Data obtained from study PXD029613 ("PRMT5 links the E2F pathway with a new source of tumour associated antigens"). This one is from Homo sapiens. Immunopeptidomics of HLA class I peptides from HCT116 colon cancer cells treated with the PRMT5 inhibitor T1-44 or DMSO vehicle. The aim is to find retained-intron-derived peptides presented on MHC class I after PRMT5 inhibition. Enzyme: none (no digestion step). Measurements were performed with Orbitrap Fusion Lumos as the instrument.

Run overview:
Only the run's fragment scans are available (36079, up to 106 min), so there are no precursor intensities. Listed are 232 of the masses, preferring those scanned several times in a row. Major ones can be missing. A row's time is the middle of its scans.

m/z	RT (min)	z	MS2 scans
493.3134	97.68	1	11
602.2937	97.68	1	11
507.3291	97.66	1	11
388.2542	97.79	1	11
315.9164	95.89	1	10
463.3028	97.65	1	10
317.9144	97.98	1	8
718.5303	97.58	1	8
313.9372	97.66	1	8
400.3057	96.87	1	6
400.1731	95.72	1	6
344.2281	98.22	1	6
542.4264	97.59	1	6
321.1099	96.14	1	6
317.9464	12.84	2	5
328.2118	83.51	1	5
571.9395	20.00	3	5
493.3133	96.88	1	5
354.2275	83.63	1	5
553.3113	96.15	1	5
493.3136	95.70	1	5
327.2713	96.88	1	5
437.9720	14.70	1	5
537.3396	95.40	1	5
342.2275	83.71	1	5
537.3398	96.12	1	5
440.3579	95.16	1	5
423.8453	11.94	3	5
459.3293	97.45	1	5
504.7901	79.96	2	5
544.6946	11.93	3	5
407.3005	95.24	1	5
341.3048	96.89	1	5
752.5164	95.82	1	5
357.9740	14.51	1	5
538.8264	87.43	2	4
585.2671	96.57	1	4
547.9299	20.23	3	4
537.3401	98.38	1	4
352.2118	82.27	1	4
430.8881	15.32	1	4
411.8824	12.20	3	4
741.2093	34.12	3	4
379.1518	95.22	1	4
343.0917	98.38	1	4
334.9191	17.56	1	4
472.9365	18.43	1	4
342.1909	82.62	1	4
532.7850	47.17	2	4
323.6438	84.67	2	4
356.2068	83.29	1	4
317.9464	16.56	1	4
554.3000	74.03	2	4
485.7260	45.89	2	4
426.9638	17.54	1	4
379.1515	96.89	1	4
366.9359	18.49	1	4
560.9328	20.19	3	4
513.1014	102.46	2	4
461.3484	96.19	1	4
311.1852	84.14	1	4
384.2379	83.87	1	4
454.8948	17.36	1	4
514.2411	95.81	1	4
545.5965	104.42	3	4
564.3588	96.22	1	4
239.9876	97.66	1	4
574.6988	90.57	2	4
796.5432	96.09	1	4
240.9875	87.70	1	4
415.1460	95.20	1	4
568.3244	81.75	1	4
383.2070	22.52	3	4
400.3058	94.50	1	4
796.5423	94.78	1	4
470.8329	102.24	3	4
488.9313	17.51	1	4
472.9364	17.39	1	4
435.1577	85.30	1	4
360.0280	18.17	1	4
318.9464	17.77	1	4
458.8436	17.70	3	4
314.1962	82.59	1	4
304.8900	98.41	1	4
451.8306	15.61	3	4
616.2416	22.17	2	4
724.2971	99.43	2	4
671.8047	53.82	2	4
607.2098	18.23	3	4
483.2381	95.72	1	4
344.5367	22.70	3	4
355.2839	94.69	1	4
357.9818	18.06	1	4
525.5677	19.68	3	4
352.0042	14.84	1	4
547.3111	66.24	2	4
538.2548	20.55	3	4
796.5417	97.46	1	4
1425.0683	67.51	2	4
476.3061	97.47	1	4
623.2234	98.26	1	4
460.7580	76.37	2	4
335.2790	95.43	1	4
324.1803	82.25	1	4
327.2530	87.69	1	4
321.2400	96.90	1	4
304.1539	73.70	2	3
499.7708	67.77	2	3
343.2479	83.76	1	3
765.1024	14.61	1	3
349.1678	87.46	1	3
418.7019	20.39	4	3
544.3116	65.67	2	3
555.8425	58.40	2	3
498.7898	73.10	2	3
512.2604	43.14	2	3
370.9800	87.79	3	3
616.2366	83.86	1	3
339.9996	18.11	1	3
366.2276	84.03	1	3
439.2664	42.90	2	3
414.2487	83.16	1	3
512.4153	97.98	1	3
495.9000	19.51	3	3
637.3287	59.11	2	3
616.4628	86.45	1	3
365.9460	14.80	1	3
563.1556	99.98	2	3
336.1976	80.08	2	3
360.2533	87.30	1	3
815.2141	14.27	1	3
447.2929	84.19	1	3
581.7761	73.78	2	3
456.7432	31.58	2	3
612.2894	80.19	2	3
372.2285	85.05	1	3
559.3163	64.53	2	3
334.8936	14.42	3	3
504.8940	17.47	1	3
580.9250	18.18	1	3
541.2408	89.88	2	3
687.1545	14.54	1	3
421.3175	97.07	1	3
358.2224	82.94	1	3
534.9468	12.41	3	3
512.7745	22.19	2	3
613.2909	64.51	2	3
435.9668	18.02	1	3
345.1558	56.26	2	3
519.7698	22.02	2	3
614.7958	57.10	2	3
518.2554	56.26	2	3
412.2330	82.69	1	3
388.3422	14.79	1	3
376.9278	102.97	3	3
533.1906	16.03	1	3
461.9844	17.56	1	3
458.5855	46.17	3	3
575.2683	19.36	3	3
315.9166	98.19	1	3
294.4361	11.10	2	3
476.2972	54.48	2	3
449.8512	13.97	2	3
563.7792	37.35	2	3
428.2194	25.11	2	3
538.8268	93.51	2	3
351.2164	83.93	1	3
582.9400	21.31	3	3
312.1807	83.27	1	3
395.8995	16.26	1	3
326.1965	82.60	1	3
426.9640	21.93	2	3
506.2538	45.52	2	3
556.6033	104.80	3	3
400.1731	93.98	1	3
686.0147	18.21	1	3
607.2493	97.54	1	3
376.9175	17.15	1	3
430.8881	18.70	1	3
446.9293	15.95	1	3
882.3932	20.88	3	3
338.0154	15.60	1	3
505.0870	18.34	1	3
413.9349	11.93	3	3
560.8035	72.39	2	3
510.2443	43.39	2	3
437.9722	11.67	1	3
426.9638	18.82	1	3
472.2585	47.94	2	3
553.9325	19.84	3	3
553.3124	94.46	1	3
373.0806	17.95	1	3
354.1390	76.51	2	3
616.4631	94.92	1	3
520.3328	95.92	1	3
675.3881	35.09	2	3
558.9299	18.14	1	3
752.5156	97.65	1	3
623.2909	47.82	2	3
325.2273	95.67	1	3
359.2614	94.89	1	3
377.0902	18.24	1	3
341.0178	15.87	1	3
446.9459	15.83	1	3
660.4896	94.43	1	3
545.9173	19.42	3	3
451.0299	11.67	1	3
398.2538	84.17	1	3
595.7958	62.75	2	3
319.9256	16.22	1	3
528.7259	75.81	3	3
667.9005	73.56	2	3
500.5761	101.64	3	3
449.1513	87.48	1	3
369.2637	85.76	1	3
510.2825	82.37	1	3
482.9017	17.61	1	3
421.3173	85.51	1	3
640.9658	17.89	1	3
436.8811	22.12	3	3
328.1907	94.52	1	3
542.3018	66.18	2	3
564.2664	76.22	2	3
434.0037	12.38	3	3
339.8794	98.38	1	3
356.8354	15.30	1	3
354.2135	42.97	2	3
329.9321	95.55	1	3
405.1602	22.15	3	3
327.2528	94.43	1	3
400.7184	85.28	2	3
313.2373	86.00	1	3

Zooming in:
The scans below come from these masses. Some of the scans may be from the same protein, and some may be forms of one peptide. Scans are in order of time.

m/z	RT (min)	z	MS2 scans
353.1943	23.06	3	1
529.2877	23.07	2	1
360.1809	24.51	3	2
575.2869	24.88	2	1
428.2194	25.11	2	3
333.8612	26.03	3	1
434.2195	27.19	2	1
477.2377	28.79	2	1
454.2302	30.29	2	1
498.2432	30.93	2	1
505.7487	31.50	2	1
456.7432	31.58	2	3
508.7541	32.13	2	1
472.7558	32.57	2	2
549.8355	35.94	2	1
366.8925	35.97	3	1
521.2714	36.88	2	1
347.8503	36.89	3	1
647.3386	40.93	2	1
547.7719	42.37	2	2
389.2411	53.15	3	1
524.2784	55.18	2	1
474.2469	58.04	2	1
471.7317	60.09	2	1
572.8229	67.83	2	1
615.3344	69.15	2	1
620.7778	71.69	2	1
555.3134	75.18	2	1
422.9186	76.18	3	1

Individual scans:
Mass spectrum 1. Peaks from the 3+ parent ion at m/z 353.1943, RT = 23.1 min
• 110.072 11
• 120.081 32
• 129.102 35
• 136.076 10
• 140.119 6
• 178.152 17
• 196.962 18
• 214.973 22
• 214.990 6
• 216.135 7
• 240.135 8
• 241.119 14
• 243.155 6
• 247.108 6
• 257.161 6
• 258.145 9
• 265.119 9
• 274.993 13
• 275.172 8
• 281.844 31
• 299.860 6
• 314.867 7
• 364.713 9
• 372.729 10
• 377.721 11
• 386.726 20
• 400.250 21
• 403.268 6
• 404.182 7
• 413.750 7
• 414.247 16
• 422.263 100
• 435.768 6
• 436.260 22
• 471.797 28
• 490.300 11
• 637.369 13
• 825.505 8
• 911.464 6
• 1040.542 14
Sequence: KEYFSKQK
Estimated confidence: very high
Peak labels:
120.081  immonium F
129.102  y1-H2O
136.076  immonium Y
240.135  b2-H2O
241.119  b2-NH3
257.161  y2-H2O
258.145  b2
275.172  y2
403.268  y3
404.182  b3-NH3
490.300  y4
637.369  y5
911.464  b7

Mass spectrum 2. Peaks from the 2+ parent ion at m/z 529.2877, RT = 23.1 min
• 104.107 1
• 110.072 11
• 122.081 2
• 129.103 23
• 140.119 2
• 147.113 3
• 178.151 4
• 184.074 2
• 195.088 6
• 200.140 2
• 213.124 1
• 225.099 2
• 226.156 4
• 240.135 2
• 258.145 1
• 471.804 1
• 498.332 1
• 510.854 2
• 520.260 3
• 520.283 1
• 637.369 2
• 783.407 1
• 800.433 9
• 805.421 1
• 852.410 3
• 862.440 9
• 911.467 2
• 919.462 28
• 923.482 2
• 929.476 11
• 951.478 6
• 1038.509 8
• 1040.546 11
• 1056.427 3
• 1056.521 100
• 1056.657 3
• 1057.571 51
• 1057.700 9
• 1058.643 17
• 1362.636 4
Same neutral mass as scan 1, in a different charge state and at about the same time. The peaks in common include scan 1's b2, b7 and y5.
Sequence: KEYFSKQK
Estimated confidence: high
Peak labels:
129.103  y1-H2O
147.113  y1
240.135  b2-H2O
258.145  b2
520.283  prec-H2O²⁺
637.369  y5
783.407  b6
800.433  y6
911.467  b7
929.476  y7
1057.571  prec

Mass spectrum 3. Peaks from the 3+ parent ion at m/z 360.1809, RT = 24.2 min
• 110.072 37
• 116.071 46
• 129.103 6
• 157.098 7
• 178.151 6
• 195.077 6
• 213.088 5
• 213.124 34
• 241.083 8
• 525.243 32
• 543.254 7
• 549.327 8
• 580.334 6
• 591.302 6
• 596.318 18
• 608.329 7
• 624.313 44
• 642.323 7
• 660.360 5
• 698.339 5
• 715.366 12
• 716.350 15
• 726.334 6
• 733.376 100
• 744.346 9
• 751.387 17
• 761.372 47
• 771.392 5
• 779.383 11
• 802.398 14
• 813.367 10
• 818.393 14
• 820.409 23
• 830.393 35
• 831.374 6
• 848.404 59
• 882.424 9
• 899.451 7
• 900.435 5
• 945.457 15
Sequence: EEQRVHSPP
Estimated confidence: very high
Peak labels:
110.072  immonium H
116.071  y1
213.124  y2
241.083  b2-H2O
525.243  b4-H2O
543.254  b4
624.313  b5-H2O
642.323  b5
751.387  a6
761.372  b6-H2O
779.383  b6
848.404  b7-H2O
945.457  b8-H2O

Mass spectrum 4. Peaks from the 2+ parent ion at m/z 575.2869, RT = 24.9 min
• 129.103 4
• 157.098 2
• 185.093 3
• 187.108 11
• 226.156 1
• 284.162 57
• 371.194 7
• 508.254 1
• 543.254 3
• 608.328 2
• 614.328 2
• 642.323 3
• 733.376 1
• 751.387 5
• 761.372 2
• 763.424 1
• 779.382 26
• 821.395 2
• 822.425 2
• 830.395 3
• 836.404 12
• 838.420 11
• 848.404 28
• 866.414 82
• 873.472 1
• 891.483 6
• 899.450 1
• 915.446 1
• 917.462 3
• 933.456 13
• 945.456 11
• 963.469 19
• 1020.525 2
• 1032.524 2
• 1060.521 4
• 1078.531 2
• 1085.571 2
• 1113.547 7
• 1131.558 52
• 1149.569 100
Compared with scan 3, the neutral mass is about 71.04 Da heavier. The peaks in common include that scan's b4, b5 and b6. Moved by the same mass: that scan's y1 to 187.108 (y2 here), y2 to 284.162 (y3 here).
Sequence: EEQRVHSPPA
Estimated confidence: very high
Peak labels:
157.098  int. SP-CO
185.093  int. SP
187.108  y2
284.162  y3
371.194  y4
508.254  y5
543.254  b4
614.328  a5
642.323  b5
751.387  a6
761.372  b6-H2O
763.424  y7
779.382  b6
838.420  a7
848.404  b7-H2O
866.414  b7
873.472  y8-H2O
891.483  y8
945.456  b8-H2O
963.469  b8
1020.525  y9
1032.524  a9
1060.521  b9
1149.569  prec

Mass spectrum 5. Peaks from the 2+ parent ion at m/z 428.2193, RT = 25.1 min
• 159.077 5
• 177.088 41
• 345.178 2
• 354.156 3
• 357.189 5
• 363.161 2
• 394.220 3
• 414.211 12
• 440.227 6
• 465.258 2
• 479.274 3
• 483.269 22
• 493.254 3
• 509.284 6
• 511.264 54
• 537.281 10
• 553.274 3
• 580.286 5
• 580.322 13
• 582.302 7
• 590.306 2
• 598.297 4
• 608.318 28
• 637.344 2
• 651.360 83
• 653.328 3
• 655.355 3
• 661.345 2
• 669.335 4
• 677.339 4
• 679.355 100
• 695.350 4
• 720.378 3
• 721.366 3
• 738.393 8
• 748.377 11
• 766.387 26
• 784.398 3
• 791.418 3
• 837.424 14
Sequence: AERGPPASA
Estimated confidence: very high
Peak labels:
159.077  y2-H2O
177.088  y2
345.178  y4
357.189  b3
414.211  b4
440.227  int. ERGP
483.269  a5
493.254  b5-H2O
511.264  b5
580.322  a6
590.306  b6-H2O
608.318  b6
637.344  y7-H2O
651.360  a7
655.355  y7
661.345  b7-H2O
679.355  b7
738.393  a8
748.377  b8-H2O
766.387  b8
784.398  y8

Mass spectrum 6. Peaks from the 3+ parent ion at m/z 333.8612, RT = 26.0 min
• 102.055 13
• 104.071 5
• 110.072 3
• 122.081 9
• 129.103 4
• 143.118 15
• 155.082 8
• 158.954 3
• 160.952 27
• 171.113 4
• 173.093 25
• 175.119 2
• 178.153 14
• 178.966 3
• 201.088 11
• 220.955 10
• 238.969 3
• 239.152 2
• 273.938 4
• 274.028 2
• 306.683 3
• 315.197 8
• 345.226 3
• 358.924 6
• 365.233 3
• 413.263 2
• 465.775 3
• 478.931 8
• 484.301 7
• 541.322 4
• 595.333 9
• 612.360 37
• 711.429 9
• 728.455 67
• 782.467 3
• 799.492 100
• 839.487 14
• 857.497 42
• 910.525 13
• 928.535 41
Sequence: AEAVQRVRA
Estimated confidence: very high
Peak labels:
102.055  immonium E
143.118  int. AV-CO
171.113  int. AV
173.093  a2
201.088  b2
306.683  y5-NH3²⁺
315.197  y5²⁺
345.226  y3
484.301  y4-NH3
612.360  y5-NH3
711.429  y6-NH3
728.455  y6
782.467  y7-NH3
799.492  y7
910.525  b8
928.535  y8

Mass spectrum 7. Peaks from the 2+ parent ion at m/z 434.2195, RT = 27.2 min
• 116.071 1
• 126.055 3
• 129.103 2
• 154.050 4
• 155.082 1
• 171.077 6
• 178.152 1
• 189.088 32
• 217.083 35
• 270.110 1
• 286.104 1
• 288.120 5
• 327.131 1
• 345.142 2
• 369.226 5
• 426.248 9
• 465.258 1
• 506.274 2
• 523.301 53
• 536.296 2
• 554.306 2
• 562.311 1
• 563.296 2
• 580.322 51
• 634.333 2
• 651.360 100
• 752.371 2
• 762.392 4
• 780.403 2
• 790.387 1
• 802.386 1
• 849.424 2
Sequence: SEAGPGPRP
Estimated confidence: very high
Peak labels:
116.071  y1
155.082  int. GP
189.088  a2
217.083  b2
270.110  b3-H2O
288.120  b3
327.131  b4-H2O
345.142  b4
369.226  y3
426.248  y4
506.274  y5-NH3
523.301  y5
563.296  y6-NH3
580.322  y6
634.333  y7-NH3
651.360  y7
752.371  b8
762.392  y8-H2O
780.403  y8

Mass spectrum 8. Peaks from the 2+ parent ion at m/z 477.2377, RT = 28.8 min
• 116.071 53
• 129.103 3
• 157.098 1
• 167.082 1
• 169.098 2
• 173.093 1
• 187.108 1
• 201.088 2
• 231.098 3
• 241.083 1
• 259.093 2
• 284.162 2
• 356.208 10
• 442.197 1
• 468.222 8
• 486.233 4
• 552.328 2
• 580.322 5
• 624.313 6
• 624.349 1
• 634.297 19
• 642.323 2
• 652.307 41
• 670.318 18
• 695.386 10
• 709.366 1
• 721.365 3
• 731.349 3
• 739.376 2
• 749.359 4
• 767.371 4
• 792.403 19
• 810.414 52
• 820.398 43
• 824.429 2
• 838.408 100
Sequence: EEARPSPAP
Estimated confidence: very high
Peak labels:
116.071  y1
169.098  y2-H2O
173.093  int. EA-CO
187.108  y2
201.088  int. EA
231.098  a2
241.083  b2-H2O
259.093  b2
284.162  y3
468.222  b4-H2O
486.233  b4
624.349  y6
642.323  a6
652.307  b6-H2O
670.318  b6
695.386  y7
739.376  a7
749.359  b7-H2O
767.371  b7
810.414  a8
820.398  b8-H2O
824.429  y8
838.408  b8

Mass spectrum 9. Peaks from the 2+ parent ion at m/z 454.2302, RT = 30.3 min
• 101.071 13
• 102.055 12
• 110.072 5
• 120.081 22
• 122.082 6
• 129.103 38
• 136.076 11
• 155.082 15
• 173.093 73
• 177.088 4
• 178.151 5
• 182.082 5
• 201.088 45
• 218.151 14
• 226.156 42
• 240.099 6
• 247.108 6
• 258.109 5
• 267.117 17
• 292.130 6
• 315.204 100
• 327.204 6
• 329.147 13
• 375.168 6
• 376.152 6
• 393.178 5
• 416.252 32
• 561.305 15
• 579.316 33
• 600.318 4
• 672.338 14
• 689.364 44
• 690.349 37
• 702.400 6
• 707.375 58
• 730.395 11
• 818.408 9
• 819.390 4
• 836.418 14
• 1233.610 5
Sequence: AEQYTPKA
Estimated confidence: very high
Peak labels:
101.071  immonium Q
102.055  immonium E
136.076  immonium Y
173.093  a2
201.088  b2
218.151  y2
226.156  int. PK
240.099  int. EQ-H2O
258.109  int. EQ
292.130  int. QY
315.204  y3
327.204  int. TPK
329.147  b3
375.168  int. QYT-H2O
393.178  int. QYT
416.252  y4
561.305  y5-H2O
579.316  y5
689.364  y6-H2O
690.349  y6-NH3
707.375  y6
818.408  b7
819.390  y7-NH3
836.418  y7

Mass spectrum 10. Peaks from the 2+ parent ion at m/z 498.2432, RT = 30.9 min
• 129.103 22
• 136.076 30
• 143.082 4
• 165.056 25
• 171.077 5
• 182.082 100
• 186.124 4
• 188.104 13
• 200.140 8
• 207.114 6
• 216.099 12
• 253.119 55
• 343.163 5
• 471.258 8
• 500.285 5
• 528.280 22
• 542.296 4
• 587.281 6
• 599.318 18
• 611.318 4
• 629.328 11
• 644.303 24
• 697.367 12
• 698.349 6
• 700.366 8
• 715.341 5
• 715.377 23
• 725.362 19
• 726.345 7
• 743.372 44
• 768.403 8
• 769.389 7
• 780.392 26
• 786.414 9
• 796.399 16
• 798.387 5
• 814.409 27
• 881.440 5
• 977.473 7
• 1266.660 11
Sequence: NTGKGEGVAY
Estimated confidence: very high
Peak labels:
136.076  immonium Y
182.082  y1
186.124  int. GK
188.104  a2
216.099  b2
253.119  y2
343.163  int. GEGV
587.281  b6
644.303  b7
715.377  a8
725.362  b8-H2O
726.345  b8-NH3
743.372  b8
780.392  y8
786.414  a9
796.399  b9-H2O
814.409  b9
881.440  y9

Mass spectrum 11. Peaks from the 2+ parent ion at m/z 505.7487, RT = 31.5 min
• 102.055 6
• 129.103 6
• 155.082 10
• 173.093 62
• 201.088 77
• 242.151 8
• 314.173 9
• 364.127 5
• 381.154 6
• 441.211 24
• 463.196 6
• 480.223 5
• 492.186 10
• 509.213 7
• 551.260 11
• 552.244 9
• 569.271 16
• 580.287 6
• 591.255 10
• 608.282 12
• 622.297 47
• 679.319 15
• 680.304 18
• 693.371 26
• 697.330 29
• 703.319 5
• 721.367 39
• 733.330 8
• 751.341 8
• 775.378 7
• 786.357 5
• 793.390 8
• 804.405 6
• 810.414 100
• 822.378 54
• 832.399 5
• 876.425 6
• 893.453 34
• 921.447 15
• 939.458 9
Sequence: AELQQHDVA
Estimated confidence: very high
Peak labels:
102.055  immonium E
173.093  a2
201.088  b2
242.151  int. LQ
314.173  b3
381.154  int. QHD
441.211  y4
480.223  int. QHDV
509.213  int. QQHD
551.260  y5-H2O
552.244  y5-NH3
569.271  y5
679.319  y6-H2O
680.304  y6-NH3
697.330  y6
793.390  y7-NH3
810.414  y7
822.378  b7
893.453  a8
921.447  b8
939.458  y8

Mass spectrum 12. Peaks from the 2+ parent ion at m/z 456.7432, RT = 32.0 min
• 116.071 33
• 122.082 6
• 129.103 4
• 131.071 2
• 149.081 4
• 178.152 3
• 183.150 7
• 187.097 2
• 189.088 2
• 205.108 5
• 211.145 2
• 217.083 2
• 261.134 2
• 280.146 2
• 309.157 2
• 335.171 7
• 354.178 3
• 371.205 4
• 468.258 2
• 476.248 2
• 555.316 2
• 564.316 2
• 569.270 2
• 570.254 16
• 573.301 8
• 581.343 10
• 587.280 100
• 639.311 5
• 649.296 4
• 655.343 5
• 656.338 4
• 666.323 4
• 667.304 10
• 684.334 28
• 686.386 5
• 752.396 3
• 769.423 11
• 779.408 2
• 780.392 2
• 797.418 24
Sequence: SEKGGQPLP
Estimated confidence: high
Peak labels:
116.071  y1
189.088  a2
211.145  y2-H2O
217.083  b2
371.205  int. KGGQ
569.270  b6-H2O
570.254  b6-NH3
587.280  b6
656.338  a7
666.323  b7-H2O
667.304  b7-NH3
684.334  b7
769.423  a8
779.408  b8-H2O
780.392  b8-NH3
797.418  b8

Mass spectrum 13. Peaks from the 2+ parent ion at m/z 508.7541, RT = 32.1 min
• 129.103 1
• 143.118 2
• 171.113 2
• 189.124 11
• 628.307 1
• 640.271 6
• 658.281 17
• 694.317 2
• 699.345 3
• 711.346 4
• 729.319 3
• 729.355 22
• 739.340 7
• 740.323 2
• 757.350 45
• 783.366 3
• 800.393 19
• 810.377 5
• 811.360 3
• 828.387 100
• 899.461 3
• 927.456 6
Sequence: EERENVAVA
Estimated confidence: very high
Peak labels:
171.113  y2-H2O
189.124  y2
640.271  b5-H2O
658.281  b5
729.355  a6
739.340  b6-H2O
740.323  b6-NH3
757.350  b6
800.393  a7
810.377  b7-H2O
811.360  b7-NH3
828.387  b7
899.461  a8
927.456  b8

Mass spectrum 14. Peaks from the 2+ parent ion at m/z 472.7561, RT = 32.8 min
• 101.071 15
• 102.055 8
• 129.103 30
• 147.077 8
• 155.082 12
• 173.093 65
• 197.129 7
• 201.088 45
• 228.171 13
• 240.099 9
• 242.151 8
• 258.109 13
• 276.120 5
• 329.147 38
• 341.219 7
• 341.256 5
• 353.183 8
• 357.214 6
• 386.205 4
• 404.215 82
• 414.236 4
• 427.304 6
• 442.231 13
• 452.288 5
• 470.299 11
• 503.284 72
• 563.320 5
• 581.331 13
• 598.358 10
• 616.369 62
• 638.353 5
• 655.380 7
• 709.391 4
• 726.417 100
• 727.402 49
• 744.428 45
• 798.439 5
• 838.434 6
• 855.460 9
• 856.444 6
Sequence: AEQLVKEGA
Estimated confidence: very high
Peak labels:
101.071  immonium Q
102.055  immonium E
147.077  y2
173.093  a2
201.088  b2
228.171  int. VK
242.151  int. QL
258.109  y3-H2O
276.120  y3
329.147  b3
341.219  int. QLV
341.256  int. LVK
357.214  int. VKE
386.205  y4-H2O
404.215  y4
414.236  a4
442.231  b4
470.299  int. LVKE
503.284  y5
598.358  y6-H2O
616.369  y6
726.417  y7-H2O
727.402  y7-NH3
744.428  y7
798.439  b7
838.434  b8-NH3
855.460  b8
856.444  y8-NH3

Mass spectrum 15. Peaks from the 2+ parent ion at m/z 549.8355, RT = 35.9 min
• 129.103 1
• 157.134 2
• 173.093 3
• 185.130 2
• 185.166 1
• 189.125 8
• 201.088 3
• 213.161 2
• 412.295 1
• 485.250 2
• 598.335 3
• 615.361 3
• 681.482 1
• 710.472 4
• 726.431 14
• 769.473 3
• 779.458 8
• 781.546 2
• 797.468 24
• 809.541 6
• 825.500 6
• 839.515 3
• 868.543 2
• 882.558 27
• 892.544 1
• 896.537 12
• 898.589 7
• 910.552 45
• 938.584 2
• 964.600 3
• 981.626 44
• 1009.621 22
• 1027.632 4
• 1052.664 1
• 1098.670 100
Sequence: AEQRLKAIVA
Estimated confidence: very high
Peak labels:
173.093  a2
189.125  y2
201.088  b2
412.295  int. KAIV
485.250  b4
598.335  b5
726.431  b6
769.473  a7
779.458  b7-H2O
797.468  b7
882.558  a8
892.544  b8-H2O
898.589  y8
910.552  b8
981.626  a9
1009.621  b9
1027.632  y9
1098.670  prec

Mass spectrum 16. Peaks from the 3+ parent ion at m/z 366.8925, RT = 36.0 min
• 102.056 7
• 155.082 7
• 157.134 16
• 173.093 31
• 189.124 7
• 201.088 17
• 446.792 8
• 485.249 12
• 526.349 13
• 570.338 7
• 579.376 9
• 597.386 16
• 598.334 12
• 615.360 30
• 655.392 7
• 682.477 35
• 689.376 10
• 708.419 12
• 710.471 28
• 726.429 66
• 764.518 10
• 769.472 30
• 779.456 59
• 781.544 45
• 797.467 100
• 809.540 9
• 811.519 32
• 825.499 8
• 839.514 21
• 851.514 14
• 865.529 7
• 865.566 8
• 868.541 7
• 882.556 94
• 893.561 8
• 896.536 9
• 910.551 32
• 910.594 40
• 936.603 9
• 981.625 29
Same neutral mass as scan 15, at another charge and at about the same time. Shared peaks include scan 15's b2, b4, b5, b6, b7, b8 and y2.
Sequence: AEQRLKAIVA
Estimated confidence: very high
Peak labels:
102.056  immonium E
173.093  a2
189.124  y2
201.088  b2
485.249  b4
526.349  int. QRLK
570.338  a5
598.334  b5
708.419  b6-H2O
726.429  b6
769.472  a7
779.456  b7-H2O
797.467  b7
882.556  a8
910.551  b8

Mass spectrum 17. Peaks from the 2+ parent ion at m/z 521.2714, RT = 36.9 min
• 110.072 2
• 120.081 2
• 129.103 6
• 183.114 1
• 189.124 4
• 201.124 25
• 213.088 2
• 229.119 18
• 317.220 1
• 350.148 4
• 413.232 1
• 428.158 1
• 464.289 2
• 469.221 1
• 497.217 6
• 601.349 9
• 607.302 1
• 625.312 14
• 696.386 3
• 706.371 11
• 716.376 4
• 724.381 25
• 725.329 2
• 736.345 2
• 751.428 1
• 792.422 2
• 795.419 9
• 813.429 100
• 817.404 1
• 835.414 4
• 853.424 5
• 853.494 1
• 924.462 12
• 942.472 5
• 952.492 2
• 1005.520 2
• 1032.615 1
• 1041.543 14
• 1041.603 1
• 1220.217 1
Sequence: VEPDHFKVA
Estimated confidence: very high
Peak labels:
110.072  immonium H
120.081  immonium F
189.124  y2
201.124  a2
213.088  int. PD
229.119  b2
317.220  y3
350.148  int. PDH
413.232  int. HFK
464.289  y4
497.217  int. PDHF
601.349  y5
625.312  int. PDHFK
716.376  y6
724.381  int. PDHFKV
725.329  b6
795.419  y7-H2O
813.429  y7
835.414  b7-H2O
853.424  b7
924.462  y8-H2O
942.472  y8
952.492  b8
1041.543  prec

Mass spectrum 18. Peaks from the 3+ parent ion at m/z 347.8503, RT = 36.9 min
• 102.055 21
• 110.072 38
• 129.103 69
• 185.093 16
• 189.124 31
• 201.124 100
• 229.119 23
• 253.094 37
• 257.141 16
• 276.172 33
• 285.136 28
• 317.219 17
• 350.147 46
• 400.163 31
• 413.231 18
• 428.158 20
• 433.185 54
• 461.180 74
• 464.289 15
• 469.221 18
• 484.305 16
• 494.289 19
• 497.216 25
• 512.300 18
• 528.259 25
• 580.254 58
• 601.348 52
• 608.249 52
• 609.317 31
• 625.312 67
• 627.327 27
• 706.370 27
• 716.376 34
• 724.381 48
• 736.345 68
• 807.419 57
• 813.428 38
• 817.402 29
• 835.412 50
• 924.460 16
Same neutral mass as scan 17, at another charge and at about the same time. The peaks in common include scan 17's b2, y2, y3, y4, y5, y6 and y7.
Sequence: VEPDHFKVA
Estimated confidence: very high
Peak labels:
102.055  immonium E
110.072  immonium H
189.124  y2
201.124  a2
229.119  b2
317.219  y3
350.147  int. PDH
400.163  int. DHF
413.231  int. HFK
464.289  y4
497.216  int. PDHF
512.300  int. HFKV
528.259  int. DHFK
601.348  y5
625.312  int. PDHFK
716.376  y6
724.381  int. PDHFKV
813.428  y7
835.412  b7-H2O
924.460  y8-H2O

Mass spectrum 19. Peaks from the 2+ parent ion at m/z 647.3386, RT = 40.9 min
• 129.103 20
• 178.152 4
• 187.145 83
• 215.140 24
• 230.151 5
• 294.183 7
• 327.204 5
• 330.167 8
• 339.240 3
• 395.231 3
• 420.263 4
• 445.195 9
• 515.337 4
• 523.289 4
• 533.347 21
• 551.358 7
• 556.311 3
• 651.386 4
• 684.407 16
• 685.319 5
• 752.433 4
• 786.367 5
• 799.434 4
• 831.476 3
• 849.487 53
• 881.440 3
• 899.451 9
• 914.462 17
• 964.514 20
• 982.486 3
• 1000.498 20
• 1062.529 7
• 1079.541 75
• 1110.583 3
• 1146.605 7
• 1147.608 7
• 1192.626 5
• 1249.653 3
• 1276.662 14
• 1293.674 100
Sequence: TIDDPTKQTKF
Estimated confidence: very high
Peak labels:
187.145  a2
215.140  b2
230.151  int. TK
294.183  y2
327.204  int. PTK
330.167  b3
395.231  y3
445.195  b4
523.289  y4
556.311  int. PTKQT
651.386  y5
684.407  int. PTKQTK
752.433  y6
831.476  y7-H2O
849.487  y7
881.440  b8-H2O
899.451  b8
964.514  y8
982.486  b9-H2O
1000.498  b9
1079.541  y9
1110.583  b10-H2O
1192.626  y10
1293.674  prec

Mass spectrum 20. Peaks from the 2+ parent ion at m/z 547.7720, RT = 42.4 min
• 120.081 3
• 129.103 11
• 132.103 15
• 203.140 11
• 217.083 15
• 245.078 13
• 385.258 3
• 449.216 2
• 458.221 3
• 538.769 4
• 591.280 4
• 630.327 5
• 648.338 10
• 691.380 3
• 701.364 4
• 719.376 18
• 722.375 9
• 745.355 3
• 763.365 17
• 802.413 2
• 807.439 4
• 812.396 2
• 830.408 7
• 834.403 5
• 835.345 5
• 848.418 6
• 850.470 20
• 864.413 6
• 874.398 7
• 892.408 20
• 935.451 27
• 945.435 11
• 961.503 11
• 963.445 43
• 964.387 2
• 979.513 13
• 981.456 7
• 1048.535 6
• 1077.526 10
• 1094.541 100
Sequence: DEKKFDEAL
Estimated confidence: very high
Peak labels:
120.081  immonium F
132.103  y1
203.140  y2
217.083  a2
245.078  b2
538.769  prec-H2O²⁺
630.327  b5-H2O
648.338  b5
722.375  y6
745.355  b6-H2O
763.365  b6
850.470  y7
864.413  a7
874.398  b7-H2O
892.408  b7
935.451  a8
945.435  b8-H2O
961.503  y8-H2O
963.445  b8
979.513  y8
1094.541  prec

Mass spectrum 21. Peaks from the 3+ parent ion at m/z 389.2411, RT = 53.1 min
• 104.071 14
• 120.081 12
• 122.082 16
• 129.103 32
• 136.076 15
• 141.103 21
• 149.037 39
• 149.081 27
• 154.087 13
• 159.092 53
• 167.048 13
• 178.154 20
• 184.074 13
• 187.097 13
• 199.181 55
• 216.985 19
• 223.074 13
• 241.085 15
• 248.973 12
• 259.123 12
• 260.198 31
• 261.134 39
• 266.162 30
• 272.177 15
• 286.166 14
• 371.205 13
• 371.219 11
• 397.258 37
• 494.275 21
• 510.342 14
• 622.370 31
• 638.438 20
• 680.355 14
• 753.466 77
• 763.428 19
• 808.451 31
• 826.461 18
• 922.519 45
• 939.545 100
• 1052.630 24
Sequence: LLWDKIHKL
Estimated confidence: very high
Peak labels:
159.092  immonium W
199.181  a2
260.198  y2
266.162  int. HK
397.258  y3
494.275  int. DKIH
510.342  y4
638.438  y5
753.466  y6
922.519  y7-NH3
939.545  y7
1052.630  y8

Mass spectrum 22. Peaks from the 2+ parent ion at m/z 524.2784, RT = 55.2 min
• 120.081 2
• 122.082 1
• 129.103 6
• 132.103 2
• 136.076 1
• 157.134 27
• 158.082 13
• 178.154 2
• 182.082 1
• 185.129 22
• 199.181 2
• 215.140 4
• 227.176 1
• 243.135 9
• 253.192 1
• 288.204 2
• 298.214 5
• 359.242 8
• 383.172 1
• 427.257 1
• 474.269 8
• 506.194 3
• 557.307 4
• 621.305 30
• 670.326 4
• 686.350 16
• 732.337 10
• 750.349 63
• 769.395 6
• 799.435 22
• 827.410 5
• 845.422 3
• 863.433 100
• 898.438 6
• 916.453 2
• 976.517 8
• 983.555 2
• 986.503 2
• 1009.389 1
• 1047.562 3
Sequence: ALLEM[Oxidation]DARL
Estimated confidence: very high
Peak labels:
132.103  y1
157.134  a2
185.129  b2
199.181  int. LL-CO
215.140  int. LE-CO
227.176  int. LL
243.135  int. LE
288.204  y2
298.214  b3
359.242  y3
427.257  b4
474.269  y4
557.307  y5-CH4SO
621.305  y5
686.350  y6-CH4SO
732.337  y6-H2O
750.349  y6
799.435  y7-CH4SO
845.422  y7-H2O
863.433  y7
916.453  b8
976.517  y8
1047.562  prec

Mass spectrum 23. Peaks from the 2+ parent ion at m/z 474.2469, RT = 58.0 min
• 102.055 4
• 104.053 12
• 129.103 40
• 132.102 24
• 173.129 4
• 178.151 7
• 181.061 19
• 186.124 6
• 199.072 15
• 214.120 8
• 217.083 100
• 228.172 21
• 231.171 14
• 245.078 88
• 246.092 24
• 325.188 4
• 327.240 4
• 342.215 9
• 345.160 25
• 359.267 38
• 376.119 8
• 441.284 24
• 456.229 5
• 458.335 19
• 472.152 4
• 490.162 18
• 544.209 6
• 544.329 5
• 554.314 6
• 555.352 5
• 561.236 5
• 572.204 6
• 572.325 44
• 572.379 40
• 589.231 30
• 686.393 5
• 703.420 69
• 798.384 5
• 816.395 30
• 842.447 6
Sequence: DEMNVKVL
Estimated confidence: very high
Peak labels:
102.055  immonium E
104.053  immonium M
132.102  y1
186.124  int. NV-CO
214.120  int. NV
217.083  a2
228.172  int. VK
231.171  y2
245.078  b2
246.092  int. MN
327.240  int. VKV
342.215  int. NVK
345.160  int. MNV
359.267  y3
376.119  b3
441.284  int. NVKV
458.335  y4
472.152  b4-H2O
490.162  b4
555.352  y5-NH3
561.236  a5
572.204  b5-NH3
572.379  y5
589.231  b5
686.393  y6-NH3
703.420  y6
798.384  b7-H2O
816.395  b7

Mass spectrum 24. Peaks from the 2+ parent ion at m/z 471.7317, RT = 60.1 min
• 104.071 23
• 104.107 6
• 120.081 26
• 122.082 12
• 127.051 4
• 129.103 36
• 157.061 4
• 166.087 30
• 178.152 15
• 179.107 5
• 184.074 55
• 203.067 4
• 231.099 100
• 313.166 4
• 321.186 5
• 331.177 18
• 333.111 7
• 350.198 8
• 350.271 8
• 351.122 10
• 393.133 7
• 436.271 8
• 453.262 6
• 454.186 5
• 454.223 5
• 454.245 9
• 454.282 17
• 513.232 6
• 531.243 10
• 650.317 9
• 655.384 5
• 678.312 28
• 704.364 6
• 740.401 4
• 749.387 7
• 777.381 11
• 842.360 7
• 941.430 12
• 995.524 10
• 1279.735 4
Sequence: SDEKAFVF
Estimated confidence: very high
Peak labels:
120.081  immonium F
166.087  y1
203.067  b2
513.232  b5-H2O
531.243  b5
650.317  a6
678.312  b6
740.401  y6
749.387  a7
777.381  b7

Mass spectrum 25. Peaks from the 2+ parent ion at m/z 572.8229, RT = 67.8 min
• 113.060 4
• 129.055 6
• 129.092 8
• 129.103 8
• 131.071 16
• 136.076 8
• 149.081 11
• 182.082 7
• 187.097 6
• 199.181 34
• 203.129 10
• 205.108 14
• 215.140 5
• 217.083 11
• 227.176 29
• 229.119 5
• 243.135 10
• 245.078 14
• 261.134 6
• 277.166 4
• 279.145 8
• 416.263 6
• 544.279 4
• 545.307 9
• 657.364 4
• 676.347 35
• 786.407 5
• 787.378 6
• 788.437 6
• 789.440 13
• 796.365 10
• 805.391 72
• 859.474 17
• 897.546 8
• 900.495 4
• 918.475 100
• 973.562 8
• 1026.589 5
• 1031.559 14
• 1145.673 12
Sequence: LLIEMEQRL
Estimated confidence: very high
Peak labels:
199.181  a2
215.140  int. IE-CO
227.176  b2
243.135  int. IE
416.263  y3
545.307  y4
676.347  y5
787.378  y6-H2O
805.391  y6
918.475  y7
1031.559  y8

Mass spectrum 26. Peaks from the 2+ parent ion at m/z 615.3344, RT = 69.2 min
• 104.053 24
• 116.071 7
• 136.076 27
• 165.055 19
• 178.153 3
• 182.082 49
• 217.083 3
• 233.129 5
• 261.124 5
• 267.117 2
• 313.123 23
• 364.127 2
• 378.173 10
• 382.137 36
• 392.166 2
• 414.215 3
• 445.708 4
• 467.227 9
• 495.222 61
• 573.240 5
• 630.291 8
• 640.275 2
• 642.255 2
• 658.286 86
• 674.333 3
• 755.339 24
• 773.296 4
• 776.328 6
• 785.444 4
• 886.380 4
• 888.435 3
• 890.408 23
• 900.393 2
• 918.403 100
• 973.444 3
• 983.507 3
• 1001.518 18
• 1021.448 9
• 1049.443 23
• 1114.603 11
Sequence: SEIDESVKLIP
Estimated confidence: high
Peak labels:
116.071  y1
217.083  b2
888.435  b8
983.507  b9-H2O
1001.518  b9
1114.603  b10
Looks chimeric with: DEHIYPYMY (2+, m/z 615.76): y1 182.082, y2 313.123, b3 382.137, b4 495.222, y4 573.240, b5 658.286, b6 755.339, b7 918.403, b8 1049.443

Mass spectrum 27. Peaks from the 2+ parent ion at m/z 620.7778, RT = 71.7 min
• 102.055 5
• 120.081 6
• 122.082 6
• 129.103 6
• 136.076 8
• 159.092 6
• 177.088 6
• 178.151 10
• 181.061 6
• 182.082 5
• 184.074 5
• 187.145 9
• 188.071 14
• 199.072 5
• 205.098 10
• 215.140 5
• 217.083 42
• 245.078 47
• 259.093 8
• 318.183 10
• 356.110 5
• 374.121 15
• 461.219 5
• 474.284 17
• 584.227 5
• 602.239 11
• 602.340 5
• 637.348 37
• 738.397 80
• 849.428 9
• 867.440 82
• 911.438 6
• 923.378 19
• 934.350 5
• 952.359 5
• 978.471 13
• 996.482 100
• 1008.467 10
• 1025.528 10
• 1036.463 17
Sequence: DEEETYRLW
Estimated confidence: very high
Peak labels:
102.055  immonium E
136.076  immonium Y
159.092  immonium W
205.098  y1
217.083  a2
245.078  b2
259.093  int. EE
318.183  y2
356.110  b3-H2O
374.121  b3
474.284  y3
637.348  y4
738.397  y5
849.428  y6-H2O
867.440  y6
923.378  b7
978.471  y7-H2O
996.482  y7
1008.467  a8
1036.463  b8

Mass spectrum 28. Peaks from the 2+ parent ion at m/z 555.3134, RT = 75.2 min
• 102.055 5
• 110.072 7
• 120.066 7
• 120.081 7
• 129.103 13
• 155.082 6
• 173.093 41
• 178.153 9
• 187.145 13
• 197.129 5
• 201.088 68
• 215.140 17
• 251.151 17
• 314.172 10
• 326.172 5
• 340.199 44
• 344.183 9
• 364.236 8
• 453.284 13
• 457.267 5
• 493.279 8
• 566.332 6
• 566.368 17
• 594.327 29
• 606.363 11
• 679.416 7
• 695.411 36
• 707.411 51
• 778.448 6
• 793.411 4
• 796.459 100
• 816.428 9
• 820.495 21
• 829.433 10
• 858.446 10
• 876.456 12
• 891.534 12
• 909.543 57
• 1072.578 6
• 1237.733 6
Sequence: AEITELIHIA
Estimated confidence: very high
Peak labels:
102.055  immonium E
110.072  immonium H
173.093  a2
187.145  int. IT-CO
197.129  int. IT-H2O
201.088  b2
215.140  int. IT
251.151  int. IH
314.172  b3
326.172  int. EIT-H2O
340.199  y3
344.183  int. EIT
364.236  int. LIH
453.284  y4
457.267  int. ITEL
493.279  int. ELIH
566.368  y5
695.411  y6
778.448  y7-H2O
796.459  y7
891.534  y8-H2O
909.543  y8

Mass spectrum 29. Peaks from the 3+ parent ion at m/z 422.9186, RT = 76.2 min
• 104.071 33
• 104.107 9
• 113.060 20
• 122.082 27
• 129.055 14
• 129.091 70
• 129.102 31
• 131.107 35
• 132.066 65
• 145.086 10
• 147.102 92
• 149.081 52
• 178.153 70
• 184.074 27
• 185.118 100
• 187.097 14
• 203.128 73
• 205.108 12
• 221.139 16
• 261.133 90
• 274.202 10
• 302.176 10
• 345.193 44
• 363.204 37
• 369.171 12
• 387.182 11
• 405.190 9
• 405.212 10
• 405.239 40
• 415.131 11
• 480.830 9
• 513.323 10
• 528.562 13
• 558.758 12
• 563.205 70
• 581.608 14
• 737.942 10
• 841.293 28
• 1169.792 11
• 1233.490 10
Sequence: not identified

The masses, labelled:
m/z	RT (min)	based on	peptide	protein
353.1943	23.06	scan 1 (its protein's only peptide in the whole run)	KEYFSKQK	PRDX1 (rests on one peptide)
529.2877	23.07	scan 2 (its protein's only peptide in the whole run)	KEYFSKQK	PRDX1 (rests on one peptide)
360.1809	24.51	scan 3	EEQRVHSPP	MCMBP
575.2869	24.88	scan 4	EEQRVHSPPA	MCMBP
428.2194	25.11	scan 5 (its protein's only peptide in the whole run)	AERGPPASA	VWA1 (rests on one peptide)
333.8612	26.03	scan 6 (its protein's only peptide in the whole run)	AEAVQRVRA	NOL6 (rests on one peptide)
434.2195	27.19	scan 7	SEAGPGPRP	MSH6
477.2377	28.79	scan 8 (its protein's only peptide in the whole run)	EEARPSPAP	TBC1D10B (rests on one peptide)
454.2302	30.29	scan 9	AEQYTPKA	FASN
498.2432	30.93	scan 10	NTGKGEGVAY	MYOF (or a close relative)
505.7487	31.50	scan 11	AELQQHDVA	FASN
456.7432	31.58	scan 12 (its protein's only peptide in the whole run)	SEKGGQPLP	GGNBP2 (rests on one peptide)
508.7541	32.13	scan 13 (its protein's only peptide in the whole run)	EERENVAVA	SDE2 (rests on one peptide)
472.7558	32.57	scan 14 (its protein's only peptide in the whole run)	AEQLVKEGA	ZNF609 (rests on one peptide)
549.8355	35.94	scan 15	AEQRLKAIVA	COG4
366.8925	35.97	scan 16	AEQRLKAIVA	COG4
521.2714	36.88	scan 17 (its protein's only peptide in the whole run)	VEPDHFKVA	LGALS3 (rests on one peptide)
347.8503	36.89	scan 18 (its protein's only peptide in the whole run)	VEPDHFKVA	LGALS3 (rests on one peptide)
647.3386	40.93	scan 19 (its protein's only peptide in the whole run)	TIDDPTKQTKF	SNX18 (rests on one peptide)
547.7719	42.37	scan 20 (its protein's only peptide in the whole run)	DEKKFDEAL	PFKM (rests on one peptide)
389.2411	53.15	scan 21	LLWDKIHKL	NT5DC3
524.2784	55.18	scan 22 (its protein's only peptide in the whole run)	ALLEM[Oxidation]DARL	EXOSC4 (rests on one peptide)
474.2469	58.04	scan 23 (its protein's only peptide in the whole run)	DEMNVKVL	MYL6 (rests on one peptide)
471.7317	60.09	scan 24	SDEKAFVF	C16orf87
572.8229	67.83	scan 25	LLIEMEQRL	CKB
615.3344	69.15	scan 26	SEIDESVKLIP	NISCH
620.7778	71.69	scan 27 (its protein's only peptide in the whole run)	DEEETYRLW	POLR2E (rests on one peptide)
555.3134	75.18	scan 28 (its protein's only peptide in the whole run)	AEITELIHIA	PDSS2 (rests on one peptide)
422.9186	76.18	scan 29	unassigned	-

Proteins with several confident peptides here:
- Scans 3 and 4: 2 peptides of Mini-chromosome maintenance complex-binding protein (MCMBP, Q9BTE3). These scans cover residues 292-301 of its 642 residues.
- Scans 9 and 11: 2 peptides of Fatty acid synthase (FASN, P49327). These scans cover residues 1285-1293 and 2430-2437 of its 2511 residues.